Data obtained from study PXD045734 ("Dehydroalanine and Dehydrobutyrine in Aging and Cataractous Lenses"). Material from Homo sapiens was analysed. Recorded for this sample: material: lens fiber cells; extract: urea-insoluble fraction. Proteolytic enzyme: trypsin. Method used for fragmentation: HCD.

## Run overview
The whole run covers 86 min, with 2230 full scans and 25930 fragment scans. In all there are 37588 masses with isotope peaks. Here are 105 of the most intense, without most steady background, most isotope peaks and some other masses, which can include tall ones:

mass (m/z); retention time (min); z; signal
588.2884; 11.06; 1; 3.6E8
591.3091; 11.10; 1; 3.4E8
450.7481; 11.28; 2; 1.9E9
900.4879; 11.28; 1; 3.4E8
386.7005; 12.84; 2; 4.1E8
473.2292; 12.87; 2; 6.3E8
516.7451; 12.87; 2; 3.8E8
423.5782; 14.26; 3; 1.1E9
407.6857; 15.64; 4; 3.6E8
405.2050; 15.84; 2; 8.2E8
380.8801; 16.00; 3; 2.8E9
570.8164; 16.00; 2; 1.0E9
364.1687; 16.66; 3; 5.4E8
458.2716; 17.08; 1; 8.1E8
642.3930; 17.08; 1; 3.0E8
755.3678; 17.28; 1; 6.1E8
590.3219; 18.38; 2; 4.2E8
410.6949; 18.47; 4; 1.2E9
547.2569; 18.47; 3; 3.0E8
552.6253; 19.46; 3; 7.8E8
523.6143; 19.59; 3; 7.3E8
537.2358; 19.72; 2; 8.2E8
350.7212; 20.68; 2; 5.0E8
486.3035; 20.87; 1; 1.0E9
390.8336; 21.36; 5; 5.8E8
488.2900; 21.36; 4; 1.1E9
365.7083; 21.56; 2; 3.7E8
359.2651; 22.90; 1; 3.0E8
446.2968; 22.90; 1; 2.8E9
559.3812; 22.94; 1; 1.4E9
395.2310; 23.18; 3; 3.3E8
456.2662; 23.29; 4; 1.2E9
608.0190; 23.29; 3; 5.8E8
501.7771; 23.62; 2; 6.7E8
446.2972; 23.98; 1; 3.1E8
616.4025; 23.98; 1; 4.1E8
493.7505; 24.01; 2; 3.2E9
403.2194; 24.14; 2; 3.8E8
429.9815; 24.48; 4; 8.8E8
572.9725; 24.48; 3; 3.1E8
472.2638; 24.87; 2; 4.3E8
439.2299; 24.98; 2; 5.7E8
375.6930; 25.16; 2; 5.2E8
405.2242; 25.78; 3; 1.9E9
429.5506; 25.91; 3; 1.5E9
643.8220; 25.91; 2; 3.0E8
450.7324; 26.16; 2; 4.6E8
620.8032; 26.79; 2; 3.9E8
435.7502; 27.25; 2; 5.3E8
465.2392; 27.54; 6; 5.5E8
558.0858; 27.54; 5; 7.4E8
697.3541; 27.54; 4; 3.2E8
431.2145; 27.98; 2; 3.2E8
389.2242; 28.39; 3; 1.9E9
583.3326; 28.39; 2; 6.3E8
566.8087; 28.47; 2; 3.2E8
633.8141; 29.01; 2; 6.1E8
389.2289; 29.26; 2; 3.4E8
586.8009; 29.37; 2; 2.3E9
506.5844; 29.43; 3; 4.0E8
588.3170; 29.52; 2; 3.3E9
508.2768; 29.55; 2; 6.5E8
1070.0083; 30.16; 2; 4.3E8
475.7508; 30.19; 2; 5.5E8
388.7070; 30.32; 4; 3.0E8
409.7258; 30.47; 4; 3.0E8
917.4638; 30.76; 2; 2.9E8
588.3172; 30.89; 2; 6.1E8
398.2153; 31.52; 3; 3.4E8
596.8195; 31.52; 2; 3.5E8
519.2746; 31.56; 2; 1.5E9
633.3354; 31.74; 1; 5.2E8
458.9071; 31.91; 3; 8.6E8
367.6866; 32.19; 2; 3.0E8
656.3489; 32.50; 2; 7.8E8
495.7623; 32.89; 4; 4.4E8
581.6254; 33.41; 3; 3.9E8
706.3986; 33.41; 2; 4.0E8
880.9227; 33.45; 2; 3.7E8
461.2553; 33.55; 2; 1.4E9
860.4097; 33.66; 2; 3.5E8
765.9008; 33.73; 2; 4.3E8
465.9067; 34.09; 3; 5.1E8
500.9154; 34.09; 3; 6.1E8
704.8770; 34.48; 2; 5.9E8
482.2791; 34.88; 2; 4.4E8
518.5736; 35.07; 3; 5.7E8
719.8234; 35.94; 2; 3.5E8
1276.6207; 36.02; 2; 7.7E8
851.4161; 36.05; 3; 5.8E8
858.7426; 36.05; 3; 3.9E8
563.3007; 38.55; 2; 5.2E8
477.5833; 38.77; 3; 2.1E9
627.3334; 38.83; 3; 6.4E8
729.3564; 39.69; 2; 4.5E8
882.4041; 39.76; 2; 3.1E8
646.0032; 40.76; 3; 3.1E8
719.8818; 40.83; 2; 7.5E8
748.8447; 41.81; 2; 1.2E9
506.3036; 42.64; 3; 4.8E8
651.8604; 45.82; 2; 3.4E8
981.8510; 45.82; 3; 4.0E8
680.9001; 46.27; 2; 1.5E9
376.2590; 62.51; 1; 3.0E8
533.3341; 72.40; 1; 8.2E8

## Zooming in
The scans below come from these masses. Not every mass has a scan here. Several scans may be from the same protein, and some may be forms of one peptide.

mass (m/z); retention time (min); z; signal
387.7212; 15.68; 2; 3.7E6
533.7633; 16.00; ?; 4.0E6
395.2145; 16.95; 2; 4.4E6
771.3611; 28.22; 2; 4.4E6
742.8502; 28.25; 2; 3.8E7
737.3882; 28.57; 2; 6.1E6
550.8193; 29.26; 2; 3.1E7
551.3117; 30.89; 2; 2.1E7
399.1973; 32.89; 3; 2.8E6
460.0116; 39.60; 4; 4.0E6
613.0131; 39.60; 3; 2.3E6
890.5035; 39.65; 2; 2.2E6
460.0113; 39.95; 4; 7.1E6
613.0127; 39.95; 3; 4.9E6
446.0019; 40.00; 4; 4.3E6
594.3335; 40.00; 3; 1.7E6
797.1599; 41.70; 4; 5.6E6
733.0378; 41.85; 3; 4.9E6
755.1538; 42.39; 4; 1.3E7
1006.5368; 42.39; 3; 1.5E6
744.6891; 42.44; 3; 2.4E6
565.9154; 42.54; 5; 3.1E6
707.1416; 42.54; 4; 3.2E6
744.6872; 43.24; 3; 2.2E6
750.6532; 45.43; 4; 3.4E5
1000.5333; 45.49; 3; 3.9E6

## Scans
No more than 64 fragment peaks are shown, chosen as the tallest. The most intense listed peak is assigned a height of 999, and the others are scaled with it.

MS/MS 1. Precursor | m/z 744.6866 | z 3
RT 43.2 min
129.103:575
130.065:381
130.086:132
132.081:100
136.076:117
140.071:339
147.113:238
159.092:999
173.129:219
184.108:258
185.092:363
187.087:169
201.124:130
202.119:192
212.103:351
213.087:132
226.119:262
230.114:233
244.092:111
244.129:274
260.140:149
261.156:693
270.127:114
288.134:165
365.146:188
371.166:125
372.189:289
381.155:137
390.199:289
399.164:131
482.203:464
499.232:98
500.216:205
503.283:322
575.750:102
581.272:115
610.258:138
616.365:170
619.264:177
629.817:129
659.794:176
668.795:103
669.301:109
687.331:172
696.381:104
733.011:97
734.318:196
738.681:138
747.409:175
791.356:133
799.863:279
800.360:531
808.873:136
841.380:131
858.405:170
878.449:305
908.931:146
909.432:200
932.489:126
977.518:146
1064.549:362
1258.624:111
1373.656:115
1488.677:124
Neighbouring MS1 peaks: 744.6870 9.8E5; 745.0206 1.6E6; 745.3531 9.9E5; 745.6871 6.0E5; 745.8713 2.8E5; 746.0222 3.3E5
Assignments:
129.10,y1-H2O
130.09,y1-NH3
147.11,y1
159.09,immonium W
173.13,int. TV-CO
187.09,y3-NH3++
201.12,int. TV
202.12,a2
212.10,b2-H2O
213.09,b2-NH3
230.11,b2
244.09,int. QN[Deamidated]
244.13,y2-NH3
260.14,int. TW-CO
261.16,y2
288.13,int. TW
372.19,y3-H2O
390.20,y3
399.16,b3-NH3
499.23,b4-H2O
500.22,b4-NH3
503.28,y4
575.75,b10-H2O++
616.37,y5
619.26,b11-H2O++
629.82,y11++
668.80,b12-H2O++
669.30,b12-H2O++ 13C
687.33,y12++
734.32,b13-H2O++
738.68,parent-H2O+++
747.41,y6
799.86,y14-H2O++
800.36,y14-NH3++
808.87,y14++
841.38,b7-H2O
858.41,y15++
878.45,y7
908.93,y16++
909.43,y16++ 13C
977.52,y8
1064.55,y9
1258.62,y11
1373.66,y12
1488.68,y13
Putative peptide: QTWTVQN[Deamidated]N[Deamidated]GHSVMMLLENK [strong]; or QTWTVQ[Deamidated]NN[Deamidated]GHSVMMLLENK [very weak]
Protein: Carbonic anhydrase 4 (CA4, P22748)

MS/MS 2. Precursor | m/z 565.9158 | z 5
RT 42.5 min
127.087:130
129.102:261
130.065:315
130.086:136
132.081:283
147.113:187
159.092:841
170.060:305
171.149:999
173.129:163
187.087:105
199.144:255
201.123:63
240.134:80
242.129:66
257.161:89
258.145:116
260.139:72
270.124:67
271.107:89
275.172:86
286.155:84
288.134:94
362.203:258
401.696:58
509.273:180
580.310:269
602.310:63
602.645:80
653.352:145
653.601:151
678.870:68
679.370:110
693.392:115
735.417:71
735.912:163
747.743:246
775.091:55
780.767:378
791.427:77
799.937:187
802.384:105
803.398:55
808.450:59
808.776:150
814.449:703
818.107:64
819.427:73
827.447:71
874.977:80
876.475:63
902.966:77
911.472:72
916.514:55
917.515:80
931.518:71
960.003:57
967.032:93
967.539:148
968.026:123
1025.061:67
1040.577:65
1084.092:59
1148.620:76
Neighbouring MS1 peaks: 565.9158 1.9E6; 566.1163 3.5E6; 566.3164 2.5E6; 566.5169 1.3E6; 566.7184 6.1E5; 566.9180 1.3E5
Assignments:
129.10,y1-H2O
130.09,y1-NH3
147.11,y1
159.09,immonium W
171.15,a2
173.13,int. TV-CO
199.14,b2
201.12,int. TV
257.16,y2-H2O
258.15,y2-NH3
260.14,int. WT-CO
270.12,int. WT-H2O
275.17,y2
286.16,int. VW
288.13,int. WT
362.20,y3
509.27,y4
580.31,y5
678.87,b11++
679.37,b11++ 13C
693.39,y6
735.42,b12++
747.74,y18+++
780.77,y19+++
791.43,y13-NH3++
799.94,y13++
814.45,y20+++
876.48,y21+++
917.52,y8-NH3
Putative peptide: VVWTVFREPIQ[Deamidated]LHREQILAFSQK [weak]; or VVWTVFREPIQLHREQ[Deamidated]ILAFSQK [weak]
Protein: Carbonic anhydrase 4 (CA4, P22748)

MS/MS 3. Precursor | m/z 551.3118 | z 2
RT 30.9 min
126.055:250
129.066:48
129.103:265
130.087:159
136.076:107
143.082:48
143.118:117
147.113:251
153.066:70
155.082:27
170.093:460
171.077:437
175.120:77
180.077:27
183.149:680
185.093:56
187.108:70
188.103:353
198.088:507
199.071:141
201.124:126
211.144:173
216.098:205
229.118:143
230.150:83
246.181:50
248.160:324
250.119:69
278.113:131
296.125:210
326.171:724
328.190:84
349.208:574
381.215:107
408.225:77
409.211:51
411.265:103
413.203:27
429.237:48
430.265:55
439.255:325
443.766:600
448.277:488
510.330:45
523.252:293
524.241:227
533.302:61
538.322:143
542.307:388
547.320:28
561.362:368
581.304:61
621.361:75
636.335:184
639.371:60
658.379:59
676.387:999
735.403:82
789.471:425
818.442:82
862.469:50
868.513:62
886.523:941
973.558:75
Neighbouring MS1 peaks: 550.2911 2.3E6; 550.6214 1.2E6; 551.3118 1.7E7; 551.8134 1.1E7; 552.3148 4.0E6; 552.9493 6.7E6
Assignments:
129.10,y1-H2O
130.09,y1-NH3
147.11,y1
183.15,int. PI-CO
185.09,int. SP
188.10,a2
198.09,b2-H2O
199.07,b2-NH3
201.12,int. VT
211.14,int. PI
216.10,b2
229.12,int. IN[Deamidated]
230.15,y2-H2O
248.16,y2
296.13,b3-NH3
326.17,int. PIN[Deamidated]
349.21,y3
408.23,b4-H2O
409.21,b4-NH3
413.20,int. SPIN[Deamidated]
429.24,int. N[Deamidated]IVT
430.27,y4-H2O
439.26,int. PIN[Deamidated]I
443.77,y8++
448.28,y4
523.25,b5-H2O
538.32,int. PIN[Deamidated]IV
542.31,parent-H2O++
561.36,y5
636.34,b6-H2O
639.37,int. PIN[Deamidated]IVT
658.38,y6-H2O
676.39,y6
735.40,b7-H2O
789.47,y7
868.51,y8-H2O
886.52,y8
973.56,y9
Putative peptide: QSPIN[Deamidated]IVTTK [very strong]
Protein: Carbonic anhydrase 4 (CA4, P22748)

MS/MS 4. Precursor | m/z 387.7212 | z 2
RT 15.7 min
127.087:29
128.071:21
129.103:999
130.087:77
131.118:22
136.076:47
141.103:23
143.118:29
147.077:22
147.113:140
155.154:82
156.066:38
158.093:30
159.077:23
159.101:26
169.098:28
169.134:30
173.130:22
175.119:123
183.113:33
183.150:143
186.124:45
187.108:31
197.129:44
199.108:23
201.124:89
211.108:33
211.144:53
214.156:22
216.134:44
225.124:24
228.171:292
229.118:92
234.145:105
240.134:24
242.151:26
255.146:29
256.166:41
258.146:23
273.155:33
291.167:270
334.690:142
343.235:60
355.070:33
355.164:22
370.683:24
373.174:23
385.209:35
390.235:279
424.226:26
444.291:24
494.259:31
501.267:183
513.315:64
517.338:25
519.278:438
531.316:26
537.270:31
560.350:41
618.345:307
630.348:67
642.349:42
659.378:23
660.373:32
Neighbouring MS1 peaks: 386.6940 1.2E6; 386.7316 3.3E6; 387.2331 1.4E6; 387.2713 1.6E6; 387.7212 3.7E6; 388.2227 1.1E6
Assignments:
129.10,a1
130.09,y1-NH3
147.11,y1
187.11,y4-NH3++
201.12,int. VE-CO
211.11,int. VE-H2O
216.13,y2-H2O
228.17,a2
229.12,int. VE
234.15,y2
256.17,b2
273.16,y3-H2O
291.17,y3
373.17,int. EVGS
385.21,b3
390.24,y4
501.27,y5-H2O
519.28,y5
618.35,y6
Putative peptide: [Carbamidomethyl]-VVEVGSK [strong]
Protein: Pyruvate kinase PKM (PKM, P14618)

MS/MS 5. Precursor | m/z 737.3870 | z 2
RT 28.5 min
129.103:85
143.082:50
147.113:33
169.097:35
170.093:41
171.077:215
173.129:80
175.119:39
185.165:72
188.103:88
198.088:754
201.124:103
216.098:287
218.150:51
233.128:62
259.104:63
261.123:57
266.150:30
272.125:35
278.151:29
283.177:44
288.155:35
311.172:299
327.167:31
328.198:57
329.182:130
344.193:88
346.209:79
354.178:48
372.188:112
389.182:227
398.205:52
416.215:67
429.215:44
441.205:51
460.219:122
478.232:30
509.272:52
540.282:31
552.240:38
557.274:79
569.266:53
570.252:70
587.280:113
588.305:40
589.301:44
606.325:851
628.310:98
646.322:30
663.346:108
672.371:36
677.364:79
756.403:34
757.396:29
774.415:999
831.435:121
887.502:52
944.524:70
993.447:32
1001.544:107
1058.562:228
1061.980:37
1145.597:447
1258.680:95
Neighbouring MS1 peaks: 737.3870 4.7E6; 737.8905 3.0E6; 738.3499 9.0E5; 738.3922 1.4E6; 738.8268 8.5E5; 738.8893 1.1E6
Assignments:
129.10,y1-H2O
147.11,y1
169.10,int. PA
188.10,a2
198.09,b2-H2O
201.12,y2-NH3
216.10,b2
218.15,y2
233.13,int. PY-CO
259.10,int. SGGG
261.12,int. PY
266.15,int. PAP
288.16,int. SIS
311.17,b3-H2O
328.20,y3-H2O
329.18,b3
346.21,y3
389.18,int. PYQ
398.21,b4-H2O
416.22,b4
429.22,int. PAPY
460.22,int. APYQ
509.27,y4
557.27,int. PAPYQ
569.27,b7-H2O
587.28,b7
589.30,y5-NH3
606.33,y5
628.31,int. PAPYQA
677.36,y6
757.40,y7-NH3
774.42,y7
887.50,y8
944.52,y9
1001.54,y10
1058.56,y11
1145.60,y12
1258.68,y13
Putative peptide: [Carbamidomethyl]-ASISGGGLPAPYQAK [moderate]
Protein: Carbonic anhydrase 4 (CA4, P22748), if the peptide is right

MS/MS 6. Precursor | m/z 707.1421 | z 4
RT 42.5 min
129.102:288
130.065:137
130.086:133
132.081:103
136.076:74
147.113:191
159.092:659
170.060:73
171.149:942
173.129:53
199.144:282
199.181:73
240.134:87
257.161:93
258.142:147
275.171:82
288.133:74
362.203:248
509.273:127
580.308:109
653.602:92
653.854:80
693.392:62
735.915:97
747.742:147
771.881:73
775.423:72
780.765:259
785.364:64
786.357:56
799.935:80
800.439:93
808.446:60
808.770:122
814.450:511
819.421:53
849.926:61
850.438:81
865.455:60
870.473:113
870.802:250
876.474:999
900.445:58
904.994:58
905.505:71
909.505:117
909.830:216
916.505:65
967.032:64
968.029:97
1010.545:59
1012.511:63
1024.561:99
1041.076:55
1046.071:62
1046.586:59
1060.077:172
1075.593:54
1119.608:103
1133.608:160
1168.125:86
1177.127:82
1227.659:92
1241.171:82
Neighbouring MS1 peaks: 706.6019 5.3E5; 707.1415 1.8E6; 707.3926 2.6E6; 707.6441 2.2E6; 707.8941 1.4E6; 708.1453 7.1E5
Assignments:
129.10,y1-H2O
130.09,y1-NH3
147.11,y1
159.09,immonium W
171.15,a2
199.14,b2
257.16,y2-H2O
258.14,y2-NH3
275.17,y2
288.13,int. WT
362.20,y3
509.27,y4
580.31,y5
693.39,y6
747.74,y18+++
780.77,y19+++
799.94,y13++
800.44,y13++ 13C
814.45,y20+++
876.47,y21+++
909.51,y22+++
1010.55,b16++
Putative peptide: VVWTVFREPIQLHREQ[Deamidated]ILAFSQK [moderate]; or VVWTVFREPIQ[Deamidated]LHREQILAFSQK [very weak]
Protein: Carbonic anhydrase 4 (CA4, P22748)

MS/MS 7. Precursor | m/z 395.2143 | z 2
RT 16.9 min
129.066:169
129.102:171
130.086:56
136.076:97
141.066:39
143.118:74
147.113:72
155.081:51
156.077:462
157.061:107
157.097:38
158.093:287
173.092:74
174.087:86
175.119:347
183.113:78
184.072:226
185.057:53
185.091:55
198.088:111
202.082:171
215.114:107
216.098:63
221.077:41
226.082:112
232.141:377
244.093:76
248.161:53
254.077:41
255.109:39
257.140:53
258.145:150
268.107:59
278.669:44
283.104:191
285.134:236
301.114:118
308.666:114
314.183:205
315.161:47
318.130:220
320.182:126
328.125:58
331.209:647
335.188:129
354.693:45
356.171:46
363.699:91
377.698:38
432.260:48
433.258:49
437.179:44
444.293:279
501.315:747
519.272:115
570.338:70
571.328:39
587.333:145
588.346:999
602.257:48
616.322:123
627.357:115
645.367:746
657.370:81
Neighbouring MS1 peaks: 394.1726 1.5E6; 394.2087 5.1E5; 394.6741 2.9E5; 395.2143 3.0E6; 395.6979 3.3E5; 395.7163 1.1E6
Assignments:
129.10,int. VG-CO
157.10,int. VG
158.09,y1-NH3
174.09,a2
175.12,y1
184.07,b2-H2O
202.08,b2
215.11,y2-NH3
232.14,y2
258.15,int. SGL
314.18,y3-NH3
328.13,b4-H2O
331.21,y3
444.29,y4
501.32,y5
570.34,y6-H2O
588.35,y6
627.36,y7-H2O
645.37,y7
Putative peptide: [Carbamidomethyl]-SGSGLVGR [strong]
Protein: Clusterin (CLU, P10909)

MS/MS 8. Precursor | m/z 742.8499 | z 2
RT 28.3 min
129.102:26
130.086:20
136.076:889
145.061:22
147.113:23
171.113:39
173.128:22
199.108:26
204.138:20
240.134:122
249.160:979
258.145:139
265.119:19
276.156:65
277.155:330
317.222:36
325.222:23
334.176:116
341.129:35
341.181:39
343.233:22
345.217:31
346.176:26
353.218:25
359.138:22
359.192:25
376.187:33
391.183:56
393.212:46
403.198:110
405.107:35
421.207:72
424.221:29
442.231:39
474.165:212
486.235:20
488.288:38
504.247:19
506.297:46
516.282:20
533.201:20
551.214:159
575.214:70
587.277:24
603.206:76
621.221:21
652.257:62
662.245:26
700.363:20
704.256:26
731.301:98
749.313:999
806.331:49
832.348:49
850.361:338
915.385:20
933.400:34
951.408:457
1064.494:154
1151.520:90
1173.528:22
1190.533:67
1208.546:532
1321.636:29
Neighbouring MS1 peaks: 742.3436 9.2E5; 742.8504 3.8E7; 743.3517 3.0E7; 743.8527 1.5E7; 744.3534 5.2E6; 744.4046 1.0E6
Assignments:
129.10,y1-H2O
130.09,y1-NH3
136.08,immonium Y
145.06,int. GS
147.11,y1
171.11,int. LG
199.11,int. TP
249.16,a2
258.15,y2-H2O
276.16,y2
277.16,b2
334.18,b3
341.13,int. PTC[Carbamidomethyl]-H2O
359.14,int. PTC[Carbamidomethyl]
359.19,int. GSLT
391.18,y3
393.21,a4
403.20,b4-H2O
405.11,int. C[Carbamidomethyl]DE
421.21,b4
474.17,int. PTC[Carbamidomethyl]D
516.28,b5-H2O
533.20,y4-H2O
551.21,y4
603.21,int. PTC[Carbamidomethyl]DE
652.26,y5
731.30,y6-H2O
749.31,y6
832.35,y7-H2O
850.36,y7
933.40,y8-H2O
951.41,y8
1064.49,y9
1151.52,y10
1190.53,y11-H2O
1208.55,y11
1321.64,y12
Putative peptide: YLGSLTTPTC[Carbamidomethyl]DEK [very strong]
Protein: Carbonic anhydrase 4 (CA4, P22748)

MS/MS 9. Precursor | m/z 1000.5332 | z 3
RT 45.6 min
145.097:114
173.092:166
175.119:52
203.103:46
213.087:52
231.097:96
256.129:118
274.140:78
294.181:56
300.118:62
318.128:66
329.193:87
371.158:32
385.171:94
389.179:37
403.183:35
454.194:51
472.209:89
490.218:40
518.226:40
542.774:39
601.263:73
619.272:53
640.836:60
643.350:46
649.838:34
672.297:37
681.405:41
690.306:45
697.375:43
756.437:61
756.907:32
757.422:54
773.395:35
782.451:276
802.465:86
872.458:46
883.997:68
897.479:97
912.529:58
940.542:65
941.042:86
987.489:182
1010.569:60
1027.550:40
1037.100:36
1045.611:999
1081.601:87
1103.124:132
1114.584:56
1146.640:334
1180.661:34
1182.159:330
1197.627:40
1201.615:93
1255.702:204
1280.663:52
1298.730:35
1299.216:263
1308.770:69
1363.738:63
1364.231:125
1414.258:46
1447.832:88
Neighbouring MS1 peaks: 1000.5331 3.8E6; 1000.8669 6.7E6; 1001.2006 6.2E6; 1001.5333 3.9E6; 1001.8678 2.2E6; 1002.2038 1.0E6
Assignments:
145.10,a2
173.09,b2
175.12,y1
203.10,int. TE-CO
213.09,int. DP
231.10,int. TE
256.13,b3-H2O
274.14,b3
300.12,int. SDP
318.13,int. TES
371.16,int. ASDP
385.17,b4-H2O
403.18,b4
472.21,b5-H2O
490.22,b5
619.27,b6-H2O
681.41,y6
690.31,b7-H2O
782.45,y7
802.47,y15++
884.00,y16++
897.48,y8
940.54,y17++
941.04,y17++ 13C
1010.57,y9
1037.10,y19-NH3++
1045.61,y19++
1081.60,y10
1103.12,y20++
1146.64,y21++
1180.66,y11
1182.16,y22++
1255.70,y23++
1299.22,y24++
1363.74,y25++
1364.23,y25++ 13C
1414.26,y26++
1447.83,y14
Putative peptide: TATESFASDPILYRPVAVALDTKGPE[Dehydrated]IR [strong]
Protein: Pyruvate kinase PKM (PKM, P14618)

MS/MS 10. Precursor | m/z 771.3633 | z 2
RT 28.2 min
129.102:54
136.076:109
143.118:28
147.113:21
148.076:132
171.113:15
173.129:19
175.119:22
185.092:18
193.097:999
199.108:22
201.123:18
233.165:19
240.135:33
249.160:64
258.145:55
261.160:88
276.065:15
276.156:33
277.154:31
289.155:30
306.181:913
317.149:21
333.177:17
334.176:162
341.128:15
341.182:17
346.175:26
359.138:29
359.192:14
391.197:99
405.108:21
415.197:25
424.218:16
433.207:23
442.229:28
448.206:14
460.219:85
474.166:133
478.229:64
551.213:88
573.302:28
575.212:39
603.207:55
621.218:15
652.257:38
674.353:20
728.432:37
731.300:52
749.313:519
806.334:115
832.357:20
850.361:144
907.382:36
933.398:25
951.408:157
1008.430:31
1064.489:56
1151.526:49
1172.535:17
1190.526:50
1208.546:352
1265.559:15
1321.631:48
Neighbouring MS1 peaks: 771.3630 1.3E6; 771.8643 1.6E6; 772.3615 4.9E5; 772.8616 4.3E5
Against scan 8, this peptide measures about 57.03 Da heavier. The peaks in common include scan 8's y4, y5, y6, y7, y8, y9, y11 and y12. Shifted by that mass: that scan's b2 to 334.18, b3 to 391.20, b4 to 478.23.
Assignments:
129.10,y1-H2O
136.08,immonium Y
143.12,int. LG-CO
147.11,y1
171.11,int. LG
173.13,int. SL-CO
193.10,a1
199.11,int. TP
201.12,int. SL
258.15,y2-H2O
276.07,int. C[Carbamidomethyl]D
276.16,y2
306.18,a2
334.18,b2
341.13,int. PTC[Carbamidomethyl]-H2O
359.14,int. PTC[Carbamidomethyl]
359.19,int. GSLT
391.20,b3
405.11,int. C[Carbamidomethyl]DE
460.22,b4-H2O
474.17,int. PTC[Carbamidomethyl]D
478.23,b4
551.21,y4
573.30,b5-H2O
603.21,int. PTC[Carbamidomethyl]DE
652.26,y5
674.35,b6-H2O
731.30,y6-H2O
749.31,y6
832.36,y7-H2O
850.36,y7
933.40,y8-H2O
951.41,y8
1064.49,y9
1190.53,y11-H2O
1208.55,y11
1321.63,y12
Putative peptide: [Carbamidomethyl]-YLGSLTTPTC[Carbamidomethyl]DEK [moderate]
Protein: Carbonic anhydrase 4 (CA4, P22748), if the peptide is right

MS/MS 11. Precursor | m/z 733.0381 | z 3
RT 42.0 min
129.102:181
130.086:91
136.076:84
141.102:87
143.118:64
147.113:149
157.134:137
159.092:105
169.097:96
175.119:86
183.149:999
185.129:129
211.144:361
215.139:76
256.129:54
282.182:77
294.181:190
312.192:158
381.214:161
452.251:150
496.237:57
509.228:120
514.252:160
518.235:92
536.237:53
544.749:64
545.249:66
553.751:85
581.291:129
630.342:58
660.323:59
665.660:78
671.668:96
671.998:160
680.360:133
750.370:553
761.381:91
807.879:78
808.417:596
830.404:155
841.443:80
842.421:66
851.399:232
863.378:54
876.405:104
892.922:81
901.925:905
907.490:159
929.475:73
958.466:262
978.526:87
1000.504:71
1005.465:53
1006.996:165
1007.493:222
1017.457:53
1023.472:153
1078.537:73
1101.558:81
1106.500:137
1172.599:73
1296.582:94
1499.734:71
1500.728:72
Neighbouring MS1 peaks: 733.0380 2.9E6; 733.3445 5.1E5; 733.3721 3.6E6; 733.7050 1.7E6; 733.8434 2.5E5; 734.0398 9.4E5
Assignments:
129.10,y1-H2O
130.09,y1-NH3
141.10,int. AP-CO
147.11,y1
157.13,a2
169.10,int. AP
183.15,int. PI-CO
185.13,b2
211.14,int. PI
215.14,int. IT
282.18,b3
294.18,y2
312.19,int. PIT
381.21,y3
452.25,y4
514.25,int. PITSD
671.67,y20+++
672.00,y20+++ 13C
680.36,b7-H2O
750.37,y15++
807.88,y16++
830.40,y8
851.40,y17++
892.92,y18-H2O++
901.93,y18++
929.48,y9
958.47,y19++
1000.50,y10
1007.00,y20++
1007.49,b10-H2O
1078.54,b11-H2O
1101.56,y11
1172.60,y12
1499.73,y15
1500.73,y15 13C
Putative peptide: LAPITSDPTEATAVGAVEASFK, carrying a sodium ion in place of a proton (+21.982 Da) at an undetermined site [strong]
Protein: Pyruvate kinase PKM (PKM, P14618)

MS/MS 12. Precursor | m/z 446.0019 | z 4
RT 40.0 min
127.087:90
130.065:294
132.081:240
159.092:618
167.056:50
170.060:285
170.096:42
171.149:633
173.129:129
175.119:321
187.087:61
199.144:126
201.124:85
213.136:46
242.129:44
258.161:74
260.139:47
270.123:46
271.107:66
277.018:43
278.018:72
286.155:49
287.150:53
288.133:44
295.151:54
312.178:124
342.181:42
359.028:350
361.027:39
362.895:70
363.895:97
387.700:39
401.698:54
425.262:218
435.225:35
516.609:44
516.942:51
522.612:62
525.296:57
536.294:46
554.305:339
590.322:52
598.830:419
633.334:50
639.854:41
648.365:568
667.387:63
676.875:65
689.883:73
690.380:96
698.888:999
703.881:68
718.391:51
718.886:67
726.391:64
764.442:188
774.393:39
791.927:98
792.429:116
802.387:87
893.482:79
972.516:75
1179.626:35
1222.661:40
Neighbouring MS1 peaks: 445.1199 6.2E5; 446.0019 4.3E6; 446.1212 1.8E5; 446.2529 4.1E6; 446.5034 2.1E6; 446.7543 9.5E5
Assignments:
159.09,immonium W
171.15,a2
173.13,int. TV-CO
175.12,y1
199.14,b2
201.12,int. TV
213.14,y3++
258.16,int. VW-CO
260.14,int. WT-CO
270.12,int. WT-H2O
286.16,int. VW
288.13,int. WT
295.15,y2-NH3
312.18,y2
425.26,y3
525.30,y8++
536.29,b13+++
554.31,y4
590.32,y9-NH3++
598.83,y9++
639.85,y10-NH3++
648.37,y10++
667.39,y5
689.88,y11-H2O++
690.38,y11-NH3++
698.89,y11++
764.44,y6
791.93,y12++
792.43,y12++ 13C
893.48,y7
1179.63,y9-NH3
Putative peptide: VVWTVFREPIQ[Deamidated]LHR [very strong]
Protein: Carbonic anhydrase 4 (CA4, P22748)

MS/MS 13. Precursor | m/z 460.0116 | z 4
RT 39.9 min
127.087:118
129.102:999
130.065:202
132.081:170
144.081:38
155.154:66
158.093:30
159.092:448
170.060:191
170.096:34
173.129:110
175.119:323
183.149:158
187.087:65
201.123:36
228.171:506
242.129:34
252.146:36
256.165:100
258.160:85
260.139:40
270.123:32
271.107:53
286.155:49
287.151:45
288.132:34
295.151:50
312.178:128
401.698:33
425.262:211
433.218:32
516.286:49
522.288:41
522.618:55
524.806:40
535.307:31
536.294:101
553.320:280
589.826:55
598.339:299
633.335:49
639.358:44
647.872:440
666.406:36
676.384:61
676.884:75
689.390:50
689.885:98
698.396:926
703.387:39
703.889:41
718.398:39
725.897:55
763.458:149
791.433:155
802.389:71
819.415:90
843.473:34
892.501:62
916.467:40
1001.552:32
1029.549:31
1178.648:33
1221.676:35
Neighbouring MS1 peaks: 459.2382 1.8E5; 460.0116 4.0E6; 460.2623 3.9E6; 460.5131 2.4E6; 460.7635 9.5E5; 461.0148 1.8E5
Compared with scan 12, the neutral mass is about 56.04 Da heavier. The peaks in common include that scan's y1, y2 and y3.
Assignments:
129.10,a1
158.09,y1-NH3
159.09,immonium W
173.13,int. TV-CO
175.12,y1
201.12,int. TV
228.17,a2
256.17,b2
258.16,int. VW-CO
286.16,int. VW
295.15,y2-NH3
312.18,y2
425.26,y3
433.22,int. FRE
516.29,y8-NH3++
524.81,y8++
535.31,y4-H2O
536.29,y4-NH3
553.32,y4
589.83,y9-NH3++
598.34,y9++
639.36,y10-NH3++
647.87,y10++
666.41,y5
689.39,y11-H2O++
689.89,y11-NH3++
698.40,y11++
763.46,y6
791.43,y12++
892.50,y7
1178.65,y9-NH3
Putative peptide: [Carbamidomethyl]-VVWTVFREPIQLHR [moderate]
Protein: Carbonic anhydrase 4 (CA4, P22748), if the peptide is right

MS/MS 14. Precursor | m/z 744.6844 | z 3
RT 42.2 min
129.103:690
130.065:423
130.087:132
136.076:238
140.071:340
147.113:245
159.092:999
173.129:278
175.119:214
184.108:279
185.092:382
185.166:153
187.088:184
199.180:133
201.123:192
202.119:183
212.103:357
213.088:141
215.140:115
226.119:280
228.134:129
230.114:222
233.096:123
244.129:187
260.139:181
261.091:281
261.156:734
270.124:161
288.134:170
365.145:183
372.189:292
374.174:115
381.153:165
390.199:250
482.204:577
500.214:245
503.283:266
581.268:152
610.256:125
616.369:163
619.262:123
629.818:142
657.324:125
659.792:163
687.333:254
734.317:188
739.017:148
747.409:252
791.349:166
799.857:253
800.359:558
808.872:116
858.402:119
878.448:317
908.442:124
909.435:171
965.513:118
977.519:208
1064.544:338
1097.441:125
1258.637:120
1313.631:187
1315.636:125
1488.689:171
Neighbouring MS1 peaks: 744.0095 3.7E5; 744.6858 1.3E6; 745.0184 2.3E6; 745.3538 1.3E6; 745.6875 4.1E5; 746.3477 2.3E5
The same precursor as scan 1. Shared peaks include scan 1's y8, y9, y11, y11++, y12++, y13, y14++ and y15++.
Assignments:
129.10,y1-H2O
130.09,y1-NH3
147.11,y1
159.09,immonium W
173.13,int. TV-CO
187.09,y3-NH3++
201.12,int. TV
202.12,a2
212.10,b2-H2O
213.09,b2-NH3
228.13,int. VQ
230.11,b2
244.13,y2-NH3
260.14,int. TW-CO
261.16,y2
270.12,int. TW-H2O
288.13,int. TW
372.19,y3-H2O
390.20,y3
500.21,b4-NH3
503.28,y4
616.37,y5
619.26,b11-H2O++
629.82,y11++
687.33,y12++
734.32,b13-H2O++
739.02,parent-NH3+++
747.41,y6
800.36,y14-NH3++
808.87,y14++
858.40,y15++
878.45,y7
977.52,y8
1064.54,y9
1258.64,y11
1488.69,y13
Putative peptide: QTWTVQN[Deamidated]N[Deamidated]GHSVMMLLENK [strong]; or QTWTVQ[Deamidated]NN[Deamidated]GHSVMMLLENK [very weak]
Protein: Carbonic anhydrase 4 (CA4, P22748)

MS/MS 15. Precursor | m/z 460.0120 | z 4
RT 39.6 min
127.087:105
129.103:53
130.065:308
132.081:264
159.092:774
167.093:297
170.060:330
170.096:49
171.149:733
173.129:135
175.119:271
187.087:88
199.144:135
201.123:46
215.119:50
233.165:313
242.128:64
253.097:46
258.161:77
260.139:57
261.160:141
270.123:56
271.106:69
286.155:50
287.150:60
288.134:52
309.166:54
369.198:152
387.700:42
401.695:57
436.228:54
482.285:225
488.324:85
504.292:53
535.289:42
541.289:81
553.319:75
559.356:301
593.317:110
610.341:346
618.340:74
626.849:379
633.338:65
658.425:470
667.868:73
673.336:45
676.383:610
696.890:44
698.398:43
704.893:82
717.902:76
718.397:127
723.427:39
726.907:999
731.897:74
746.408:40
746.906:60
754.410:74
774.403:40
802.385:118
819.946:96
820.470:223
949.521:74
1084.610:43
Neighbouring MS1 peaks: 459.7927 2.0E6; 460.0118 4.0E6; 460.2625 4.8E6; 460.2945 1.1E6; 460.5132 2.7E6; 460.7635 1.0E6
Relative to scan 12, the neutral mass is about 56.04 Da heavier. The peaks in common include scan 12's b2 and y1. Moved by the same mass, divided by the ion's charge: scan 12's y4 to 610.34, y5 to 723.43, y6 to 820.47, y7 to 949.52, y8++ to 553.32.
Assignments:
159.09,immonium W
171.15,a2
173.13,int. TV-CO
175.12,y1
199.14,b2
201.12,int. TV
258.16,int. VW-CO
260.14,int. WT-CO
270.12,int. WT-H2O
286.16,int. VW
288.13,int. WT
369.20,y2
436.23,int. QLH[Carbamidomethyl]
482.29,y3
504.29,int. TVFR
553.32,y8++
593.32,y4-NH3
610.34,y4
618.34,y9-NH3++
626.85,y9++
667.87,y10-NH3++
676.38,y10++
717.90,y11-H2O++
718.40,y11-NH3++
723.43,y5
726.91,y11++
819.95,y12++
820.47,y6
949.52,y7
Putative peptide: VVWTVFREPIQLH[Carbamidomethyl]R [strong]
Protein: Carbonic anhydrase 4 (CA4, P22748)

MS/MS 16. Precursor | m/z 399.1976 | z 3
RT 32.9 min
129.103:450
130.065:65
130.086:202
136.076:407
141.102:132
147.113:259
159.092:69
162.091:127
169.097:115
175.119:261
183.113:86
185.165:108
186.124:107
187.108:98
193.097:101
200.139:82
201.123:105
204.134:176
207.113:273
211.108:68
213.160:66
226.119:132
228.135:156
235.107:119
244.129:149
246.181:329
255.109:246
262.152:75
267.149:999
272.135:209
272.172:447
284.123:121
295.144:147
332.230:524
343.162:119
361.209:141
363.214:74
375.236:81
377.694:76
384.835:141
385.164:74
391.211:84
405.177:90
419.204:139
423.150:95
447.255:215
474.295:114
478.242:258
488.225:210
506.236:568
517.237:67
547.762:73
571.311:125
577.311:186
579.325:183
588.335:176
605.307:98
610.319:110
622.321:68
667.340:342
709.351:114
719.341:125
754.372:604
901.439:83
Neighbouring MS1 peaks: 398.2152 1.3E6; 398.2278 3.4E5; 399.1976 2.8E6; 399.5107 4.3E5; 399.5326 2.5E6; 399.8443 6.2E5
Assignments:
129.10,y1-H2O
130.09,y1-NH3
136.08,immonium Y
147.11,y1
267.15,a2
295.14,b2
332.23,y2
377.69,y6++
423.15,int. SGYD
447.26,y3
610.32,y4
667.34,y5
754.37,y6
901.44,y7
Putative peptide: FFFSGYDK[Carbamidomethyl]K [moderate]
Protein: Carbonic anhydrase 4 (CA4, P22748), if the peptide is right

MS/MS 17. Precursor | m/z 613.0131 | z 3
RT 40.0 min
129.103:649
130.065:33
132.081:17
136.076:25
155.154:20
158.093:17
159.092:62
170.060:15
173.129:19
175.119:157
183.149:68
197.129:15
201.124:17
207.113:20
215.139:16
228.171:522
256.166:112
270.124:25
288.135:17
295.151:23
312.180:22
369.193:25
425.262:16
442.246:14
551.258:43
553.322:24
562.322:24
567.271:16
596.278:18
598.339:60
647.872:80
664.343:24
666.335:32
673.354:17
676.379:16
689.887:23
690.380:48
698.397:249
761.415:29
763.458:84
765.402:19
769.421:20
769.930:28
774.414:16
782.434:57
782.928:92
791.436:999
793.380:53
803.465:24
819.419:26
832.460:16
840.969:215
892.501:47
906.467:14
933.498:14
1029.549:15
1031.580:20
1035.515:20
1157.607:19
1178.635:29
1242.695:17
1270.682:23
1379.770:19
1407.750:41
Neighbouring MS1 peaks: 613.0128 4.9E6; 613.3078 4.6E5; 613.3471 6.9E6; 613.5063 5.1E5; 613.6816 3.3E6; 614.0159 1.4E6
Against scan 12, this peptide measures about 56.04 Da heavier. The peaks in common include that scan's y1, y2 and y3.
Assignments:
129.10,a1
158.09,y1-NH3
159.09,immonium W
173.13,int. TV-CO
175.12,y1
201.12,int. TV
228.17,a2
256.17,b2
270.12,int. WT-H2O
288.14,int. WT
295.15,y2-NH3
312.18,y2
425.26,y3
442.25,b3
553.32,y4
598.34,y9++
647.87,y10++
689.89,y11-NH3++
698.40,y11++
763.46,y6
782.43,y12-H2O++
782.93,y12-NH3++
791.44,y12++
832.46,y13-NH3++
840.97,y13++
892.50,y7
1031.58,y8-NH3
1178.64,y9-NH3
Putative peptide: [Carbamidomethyl]-VVWTVFREPIQLHR [strong]
Protein: Carbonic anhydrase 4 (CA4, P22748)

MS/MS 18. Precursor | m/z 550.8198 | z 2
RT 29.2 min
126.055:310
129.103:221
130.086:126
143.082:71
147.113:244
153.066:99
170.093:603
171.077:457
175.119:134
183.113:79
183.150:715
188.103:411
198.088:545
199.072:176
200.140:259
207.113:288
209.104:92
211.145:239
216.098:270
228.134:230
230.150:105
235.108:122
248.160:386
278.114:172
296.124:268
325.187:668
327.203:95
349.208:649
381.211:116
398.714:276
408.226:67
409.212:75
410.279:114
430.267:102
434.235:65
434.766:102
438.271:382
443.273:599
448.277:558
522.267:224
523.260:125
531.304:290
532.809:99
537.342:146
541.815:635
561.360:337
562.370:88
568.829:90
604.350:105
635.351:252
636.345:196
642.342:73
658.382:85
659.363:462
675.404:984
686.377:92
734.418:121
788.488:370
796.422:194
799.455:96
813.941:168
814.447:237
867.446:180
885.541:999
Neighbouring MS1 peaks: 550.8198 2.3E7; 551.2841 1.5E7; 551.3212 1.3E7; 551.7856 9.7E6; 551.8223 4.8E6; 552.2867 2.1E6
Compared with scan 3, this peptide measures about 0.98 Da lighter. Shared peaks include scan 3's b2, y1, y2, y3, y4 and y5. Moved by the same mass, divided by the ion's charge: that scan's y6 to 675.40, y7 to 788.49, y8 to 885.54, y8++ to 443.27.
Assignments:
129.10,y1-H2O
130.09,y1-NH3
147.11,y1
183.15,int. PI-CO
188.10,a2
198.09,b2-H2O
199.07,b2-NH3
200.14,int. IN-CO
211.15,int. PI
216.10,b2
228.13,int. IN
230.15,y2-H2O
248.16,y2
296.12,b3-NH3
325.19,int. PIN
327.20,int. NIV
349.21,y3
408.23,b4-H2O
409.21,b4-NH3
430.27,y4-H2O
434.77,y8-NH3++
438.27,int. PINI
443.27,y8++
448.28,y4
522.27,b5-H2O
537.34,int. PINIV
541.82,parent-H2O++
561.36,y5
635.35,b6-H2O
658.38,y6-NH3
675.40,y6
734.42,b7-H2O
788.49,y7
885.54,y8
Putative peptide: QSPINIVTTK [very strong]
Protein: Carbonic anhydrase 4 (CA4, P22748)

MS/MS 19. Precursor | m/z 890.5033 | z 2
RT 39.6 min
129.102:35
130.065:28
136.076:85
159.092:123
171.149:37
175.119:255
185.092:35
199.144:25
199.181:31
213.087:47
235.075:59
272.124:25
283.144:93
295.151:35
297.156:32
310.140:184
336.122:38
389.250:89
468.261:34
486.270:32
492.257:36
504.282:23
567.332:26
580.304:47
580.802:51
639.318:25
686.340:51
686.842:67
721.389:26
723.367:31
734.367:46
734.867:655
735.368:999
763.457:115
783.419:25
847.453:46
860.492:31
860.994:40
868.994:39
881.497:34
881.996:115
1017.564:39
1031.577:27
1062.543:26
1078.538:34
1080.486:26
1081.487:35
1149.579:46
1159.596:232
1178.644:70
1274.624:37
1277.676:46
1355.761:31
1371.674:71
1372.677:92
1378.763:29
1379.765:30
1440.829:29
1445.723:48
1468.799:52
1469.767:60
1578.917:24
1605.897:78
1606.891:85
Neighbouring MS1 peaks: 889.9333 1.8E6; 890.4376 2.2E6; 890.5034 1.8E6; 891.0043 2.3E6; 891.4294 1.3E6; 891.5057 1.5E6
Compared with scan 17, this peptide measures about 57.03 Da lighter. Shared peaks include that scan's y1 and y6. Shifted by that mass: that scan's b2 to 199.14.
Assignments:
159.09,immonium W
171.15,a2
175.12,y1
199.14,b2
295.15,y2-NH3
468.26,b4-H2O
486.27,b4
567.33,b5-H2O
763.46,y6
881.50,parent-H2O++
882.00,parent-NH3++
1017.56,b8
1031.58,y8-NH3
1178.64,y9-NH3
1355.76,b11
1378.76,y11-NH3
1379.77,y11-NH3 13C
1605.90,b13
1606.89,b13 13C
Putative peptide: VVWTVFREPIQLHR [strong]
Protein: Carbonic anhydrase 4 (CA4, P22748)
Likely also present: FYPPDPSQLTEDITR/2 at m/z 889.93, with y3 389.25, y6 734.37, y7 847.45, y9 1062.54, y10 1159.60, y11 1274.62, y12 1371.67

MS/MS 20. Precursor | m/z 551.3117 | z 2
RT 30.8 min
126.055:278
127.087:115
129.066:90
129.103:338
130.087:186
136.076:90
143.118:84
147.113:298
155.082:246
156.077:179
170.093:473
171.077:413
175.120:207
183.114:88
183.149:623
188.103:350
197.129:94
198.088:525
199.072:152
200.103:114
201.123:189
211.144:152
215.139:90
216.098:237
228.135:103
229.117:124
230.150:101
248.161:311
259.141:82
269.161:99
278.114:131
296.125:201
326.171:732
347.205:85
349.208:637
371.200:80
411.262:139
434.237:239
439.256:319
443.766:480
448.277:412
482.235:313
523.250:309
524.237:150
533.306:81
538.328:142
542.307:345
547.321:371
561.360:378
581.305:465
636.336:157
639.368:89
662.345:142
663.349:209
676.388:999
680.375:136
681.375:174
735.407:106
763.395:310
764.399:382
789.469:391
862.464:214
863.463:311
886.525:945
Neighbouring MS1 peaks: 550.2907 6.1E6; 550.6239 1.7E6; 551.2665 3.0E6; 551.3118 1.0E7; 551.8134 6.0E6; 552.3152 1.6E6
Same precursor as scan 3 and at about the same time. The peaks in common include that scan's y2, y3, y4, y5, y6, y7, y8 and y8++.
Assignments:
129.10,y1-H2O
130.09,y1-NH3
147.11,y1
183.11,int. VT-H2O
183.15,int. PI-CO
188.10,a2
198.09,b2-H2O
199.07,b2-NH3
201.12,int. VT
211.14,int. PI
216.10,b2
229.12,int. IN[Deamidated]
230.15,y2-H2O
248.16,y2
296.13,b3-NH3
326.17,int. PIN[Deamidated]
349.21,y3
439.26,int. PIN[Deamidated]I
443.77,y8++
448.28,y4
523.25,b5-H2O
524.24,b5-NH3
538.33,int. PIN[Deamidated]IV
542.31,parent-H2O++
561.36,y5
636.34,b6-H2O
639.37,int. PIN[Deamidated]IVT
676.39,y6
735.41,b7-H2O
789.47,y7
886.53,y8
Putative peptide: QSPIN[Deamidated]IVTTK [very strong]
Protein: Carbonic anhydrase 4 (CA4, P22748)

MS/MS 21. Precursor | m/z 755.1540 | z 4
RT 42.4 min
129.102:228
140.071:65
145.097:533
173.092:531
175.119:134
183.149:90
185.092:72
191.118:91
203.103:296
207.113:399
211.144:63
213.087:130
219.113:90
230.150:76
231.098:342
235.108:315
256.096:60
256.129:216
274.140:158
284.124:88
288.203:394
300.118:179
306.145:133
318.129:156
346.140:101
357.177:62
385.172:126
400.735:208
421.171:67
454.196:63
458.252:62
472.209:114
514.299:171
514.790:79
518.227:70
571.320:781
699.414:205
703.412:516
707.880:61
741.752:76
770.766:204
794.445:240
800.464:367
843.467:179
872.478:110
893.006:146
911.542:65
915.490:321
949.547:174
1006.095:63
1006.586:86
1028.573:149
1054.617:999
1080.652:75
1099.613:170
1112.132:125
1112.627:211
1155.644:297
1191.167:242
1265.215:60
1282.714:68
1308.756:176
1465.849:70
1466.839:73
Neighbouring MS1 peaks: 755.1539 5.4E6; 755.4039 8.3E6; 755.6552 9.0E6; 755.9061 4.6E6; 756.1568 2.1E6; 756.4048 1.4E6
Compared with scan 9, the neutral mass is about 18.01 Da heavier. Shared peaks include scan 9's b2, b3 and y1. Moved by the same mass: scan 9's y6 to 699.41, y7 to 800.46, y8 to 915.49, y9 to 1028.57, y10 to 1099.61.
Assignments:
145.10,a2
173.09,b2
175.12,y1
183.15,int. PI-CO
185.09,int. DP-CO
191.12,int. FA-CO
203.10,int. TE-CO
207.11,int. SF-CO
211.14,int. PI
213.09,int. DP
219.11,int. FA
230.15,int. TK
231.10,int. TE
235.11,int. SF
256.13,b3-H2O
274.14,b3
284.12,int. GPE
288.20,y2
300.12,int. SDP
306.15,int. SFA
318.13,int. TES
385.17,b4-H2O
400.74,y7++
421.17,int. FASD
458.25,y8++
472.21,b5-H2O
514.30,y4
514.79,y9++
571.32,y5
699.41,y6
703.41,y19+++
741.75,y20+++
770.77,y21+++
794.45,y22+++
800.46,y7
843.47,y23+++
872.48,y24+++
893.01,y16++
915.49,y8
949.55,y17++
1006.10,y18++
1028.57,y9
1054.62,y19++
1099.61,y10
1112.13,y20++
1112.63,y20++ 13C
1155.64,y21++
1191.17,y22++
1465.85,y14
Putative peptide: TATESFASDPILYRPVAVALDTKGPEIR [very strong]
Protein: Pyruvate kinase PKM (PKM, P14618)

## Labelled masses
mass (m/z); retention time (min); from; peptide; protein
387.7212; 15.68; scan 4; [Carbamidomethyl]-VVEVGSK; PKM
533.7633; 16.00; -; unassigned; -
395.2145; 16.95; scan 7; [Carbamidomethyl]-SGSGLVGR; CLU
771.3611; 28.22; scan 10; [Carbamidomethyl]-YLGSLTTPTC[Carbamidomethyl]DEK (uncertain); CA4, if the peptide is right
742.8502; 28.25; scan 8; YLGSLTTPTC[Carbamidomethyl]DEK; CA4
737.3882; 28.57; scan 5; [Carbamidomethyl]-ASISGGGLPAPYQAK (uncertain); CA4, if the peptide is right
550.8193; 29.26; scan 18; QSPINIVTTK; CA4
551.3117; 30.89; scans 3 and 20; QSPIN[Deamidated]IVTTK; CA4
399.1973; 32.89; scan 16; FFFSGYDK[Carbamidomethyl]K (uncertain); CA4, if the peptide is right
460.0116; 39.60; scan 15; VVWTVFREPIQLH[Carbamidomethyl]R; CA4
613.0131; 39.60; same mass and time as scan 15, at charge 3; VVWTVFREPIQLH[Carbamidomethyl]R; CA4
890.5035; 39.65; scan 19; VVWTVFREPIQLHR; CA4
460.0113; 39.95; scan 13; [Carbamidomethyl]-VVWTVFREPIQLHR (uncertain); CA4, if the peptide is right
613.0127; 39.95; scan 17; [Carbamidomethyl]-VVWTVFREPIQLHR; CA4
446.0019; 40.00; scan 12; VVWTVFREPIQ[Deamidated]LHR; CA4
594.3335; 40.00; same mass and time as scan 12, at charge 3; VVWTVFREPIQ[Deamidated]LHR; CA4
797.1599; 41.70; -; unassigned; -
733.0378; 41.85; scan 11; LAPITSDPTEATAVGAVEASFK with a sodium ion in place of a proton (+21.982 Da); the site is not settled; PKM
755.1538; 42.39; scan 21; TATESFASDPILYRPVAVALDTKGPEIR; PKM
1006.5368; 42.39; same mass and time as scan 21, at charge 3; TATESFASDPILYRPVAVALDTKGPEIR; PKM
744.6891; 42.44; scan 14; QTWTVQN[Deamidated]N[Deamidated]GHSVMMLLENK (site uncertain); CA4
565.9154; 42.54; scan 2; VVWTVFREPIQ[Deamidated]LHREQILAFSQK (site uncertain); CA4
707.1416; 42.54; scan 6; VVWTVFREPIQLHREQ[Deamidated]ILAFSQK (site uncertain); CA4
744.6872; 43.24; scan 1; QTWTVQN[Deamidated]N[Deamidated]GHSVMMLLENK (site uncertain); CA4
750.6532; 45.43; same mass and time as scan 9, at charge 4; TATESFASDPILYRPVAVALDTKGPE[Dehydrated]IR; PKM
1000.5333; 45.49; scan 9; TATESFASDPILYRPVAVALDTKGPE[Dehydrated]IR; PKM

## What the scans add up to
- Scans 1, 2, 3, 6, 8, 12, 14, 15, 17, 18, 19 and 20: 5 peptides of Carbonic anhydrase 4 (CA4, P22748). These scans cover residues 51-60, 79-97 and 220-255 of its 312 residues. Scans 5, 10, 13 and 16 may belong here too.
- Scans 4, 9, 11 and 21: 3 peptides of Pyruvate kinase PKM (PKM, P14618). These scans cover residues 93-120, 167-173 and 401-422 of its 531 residues.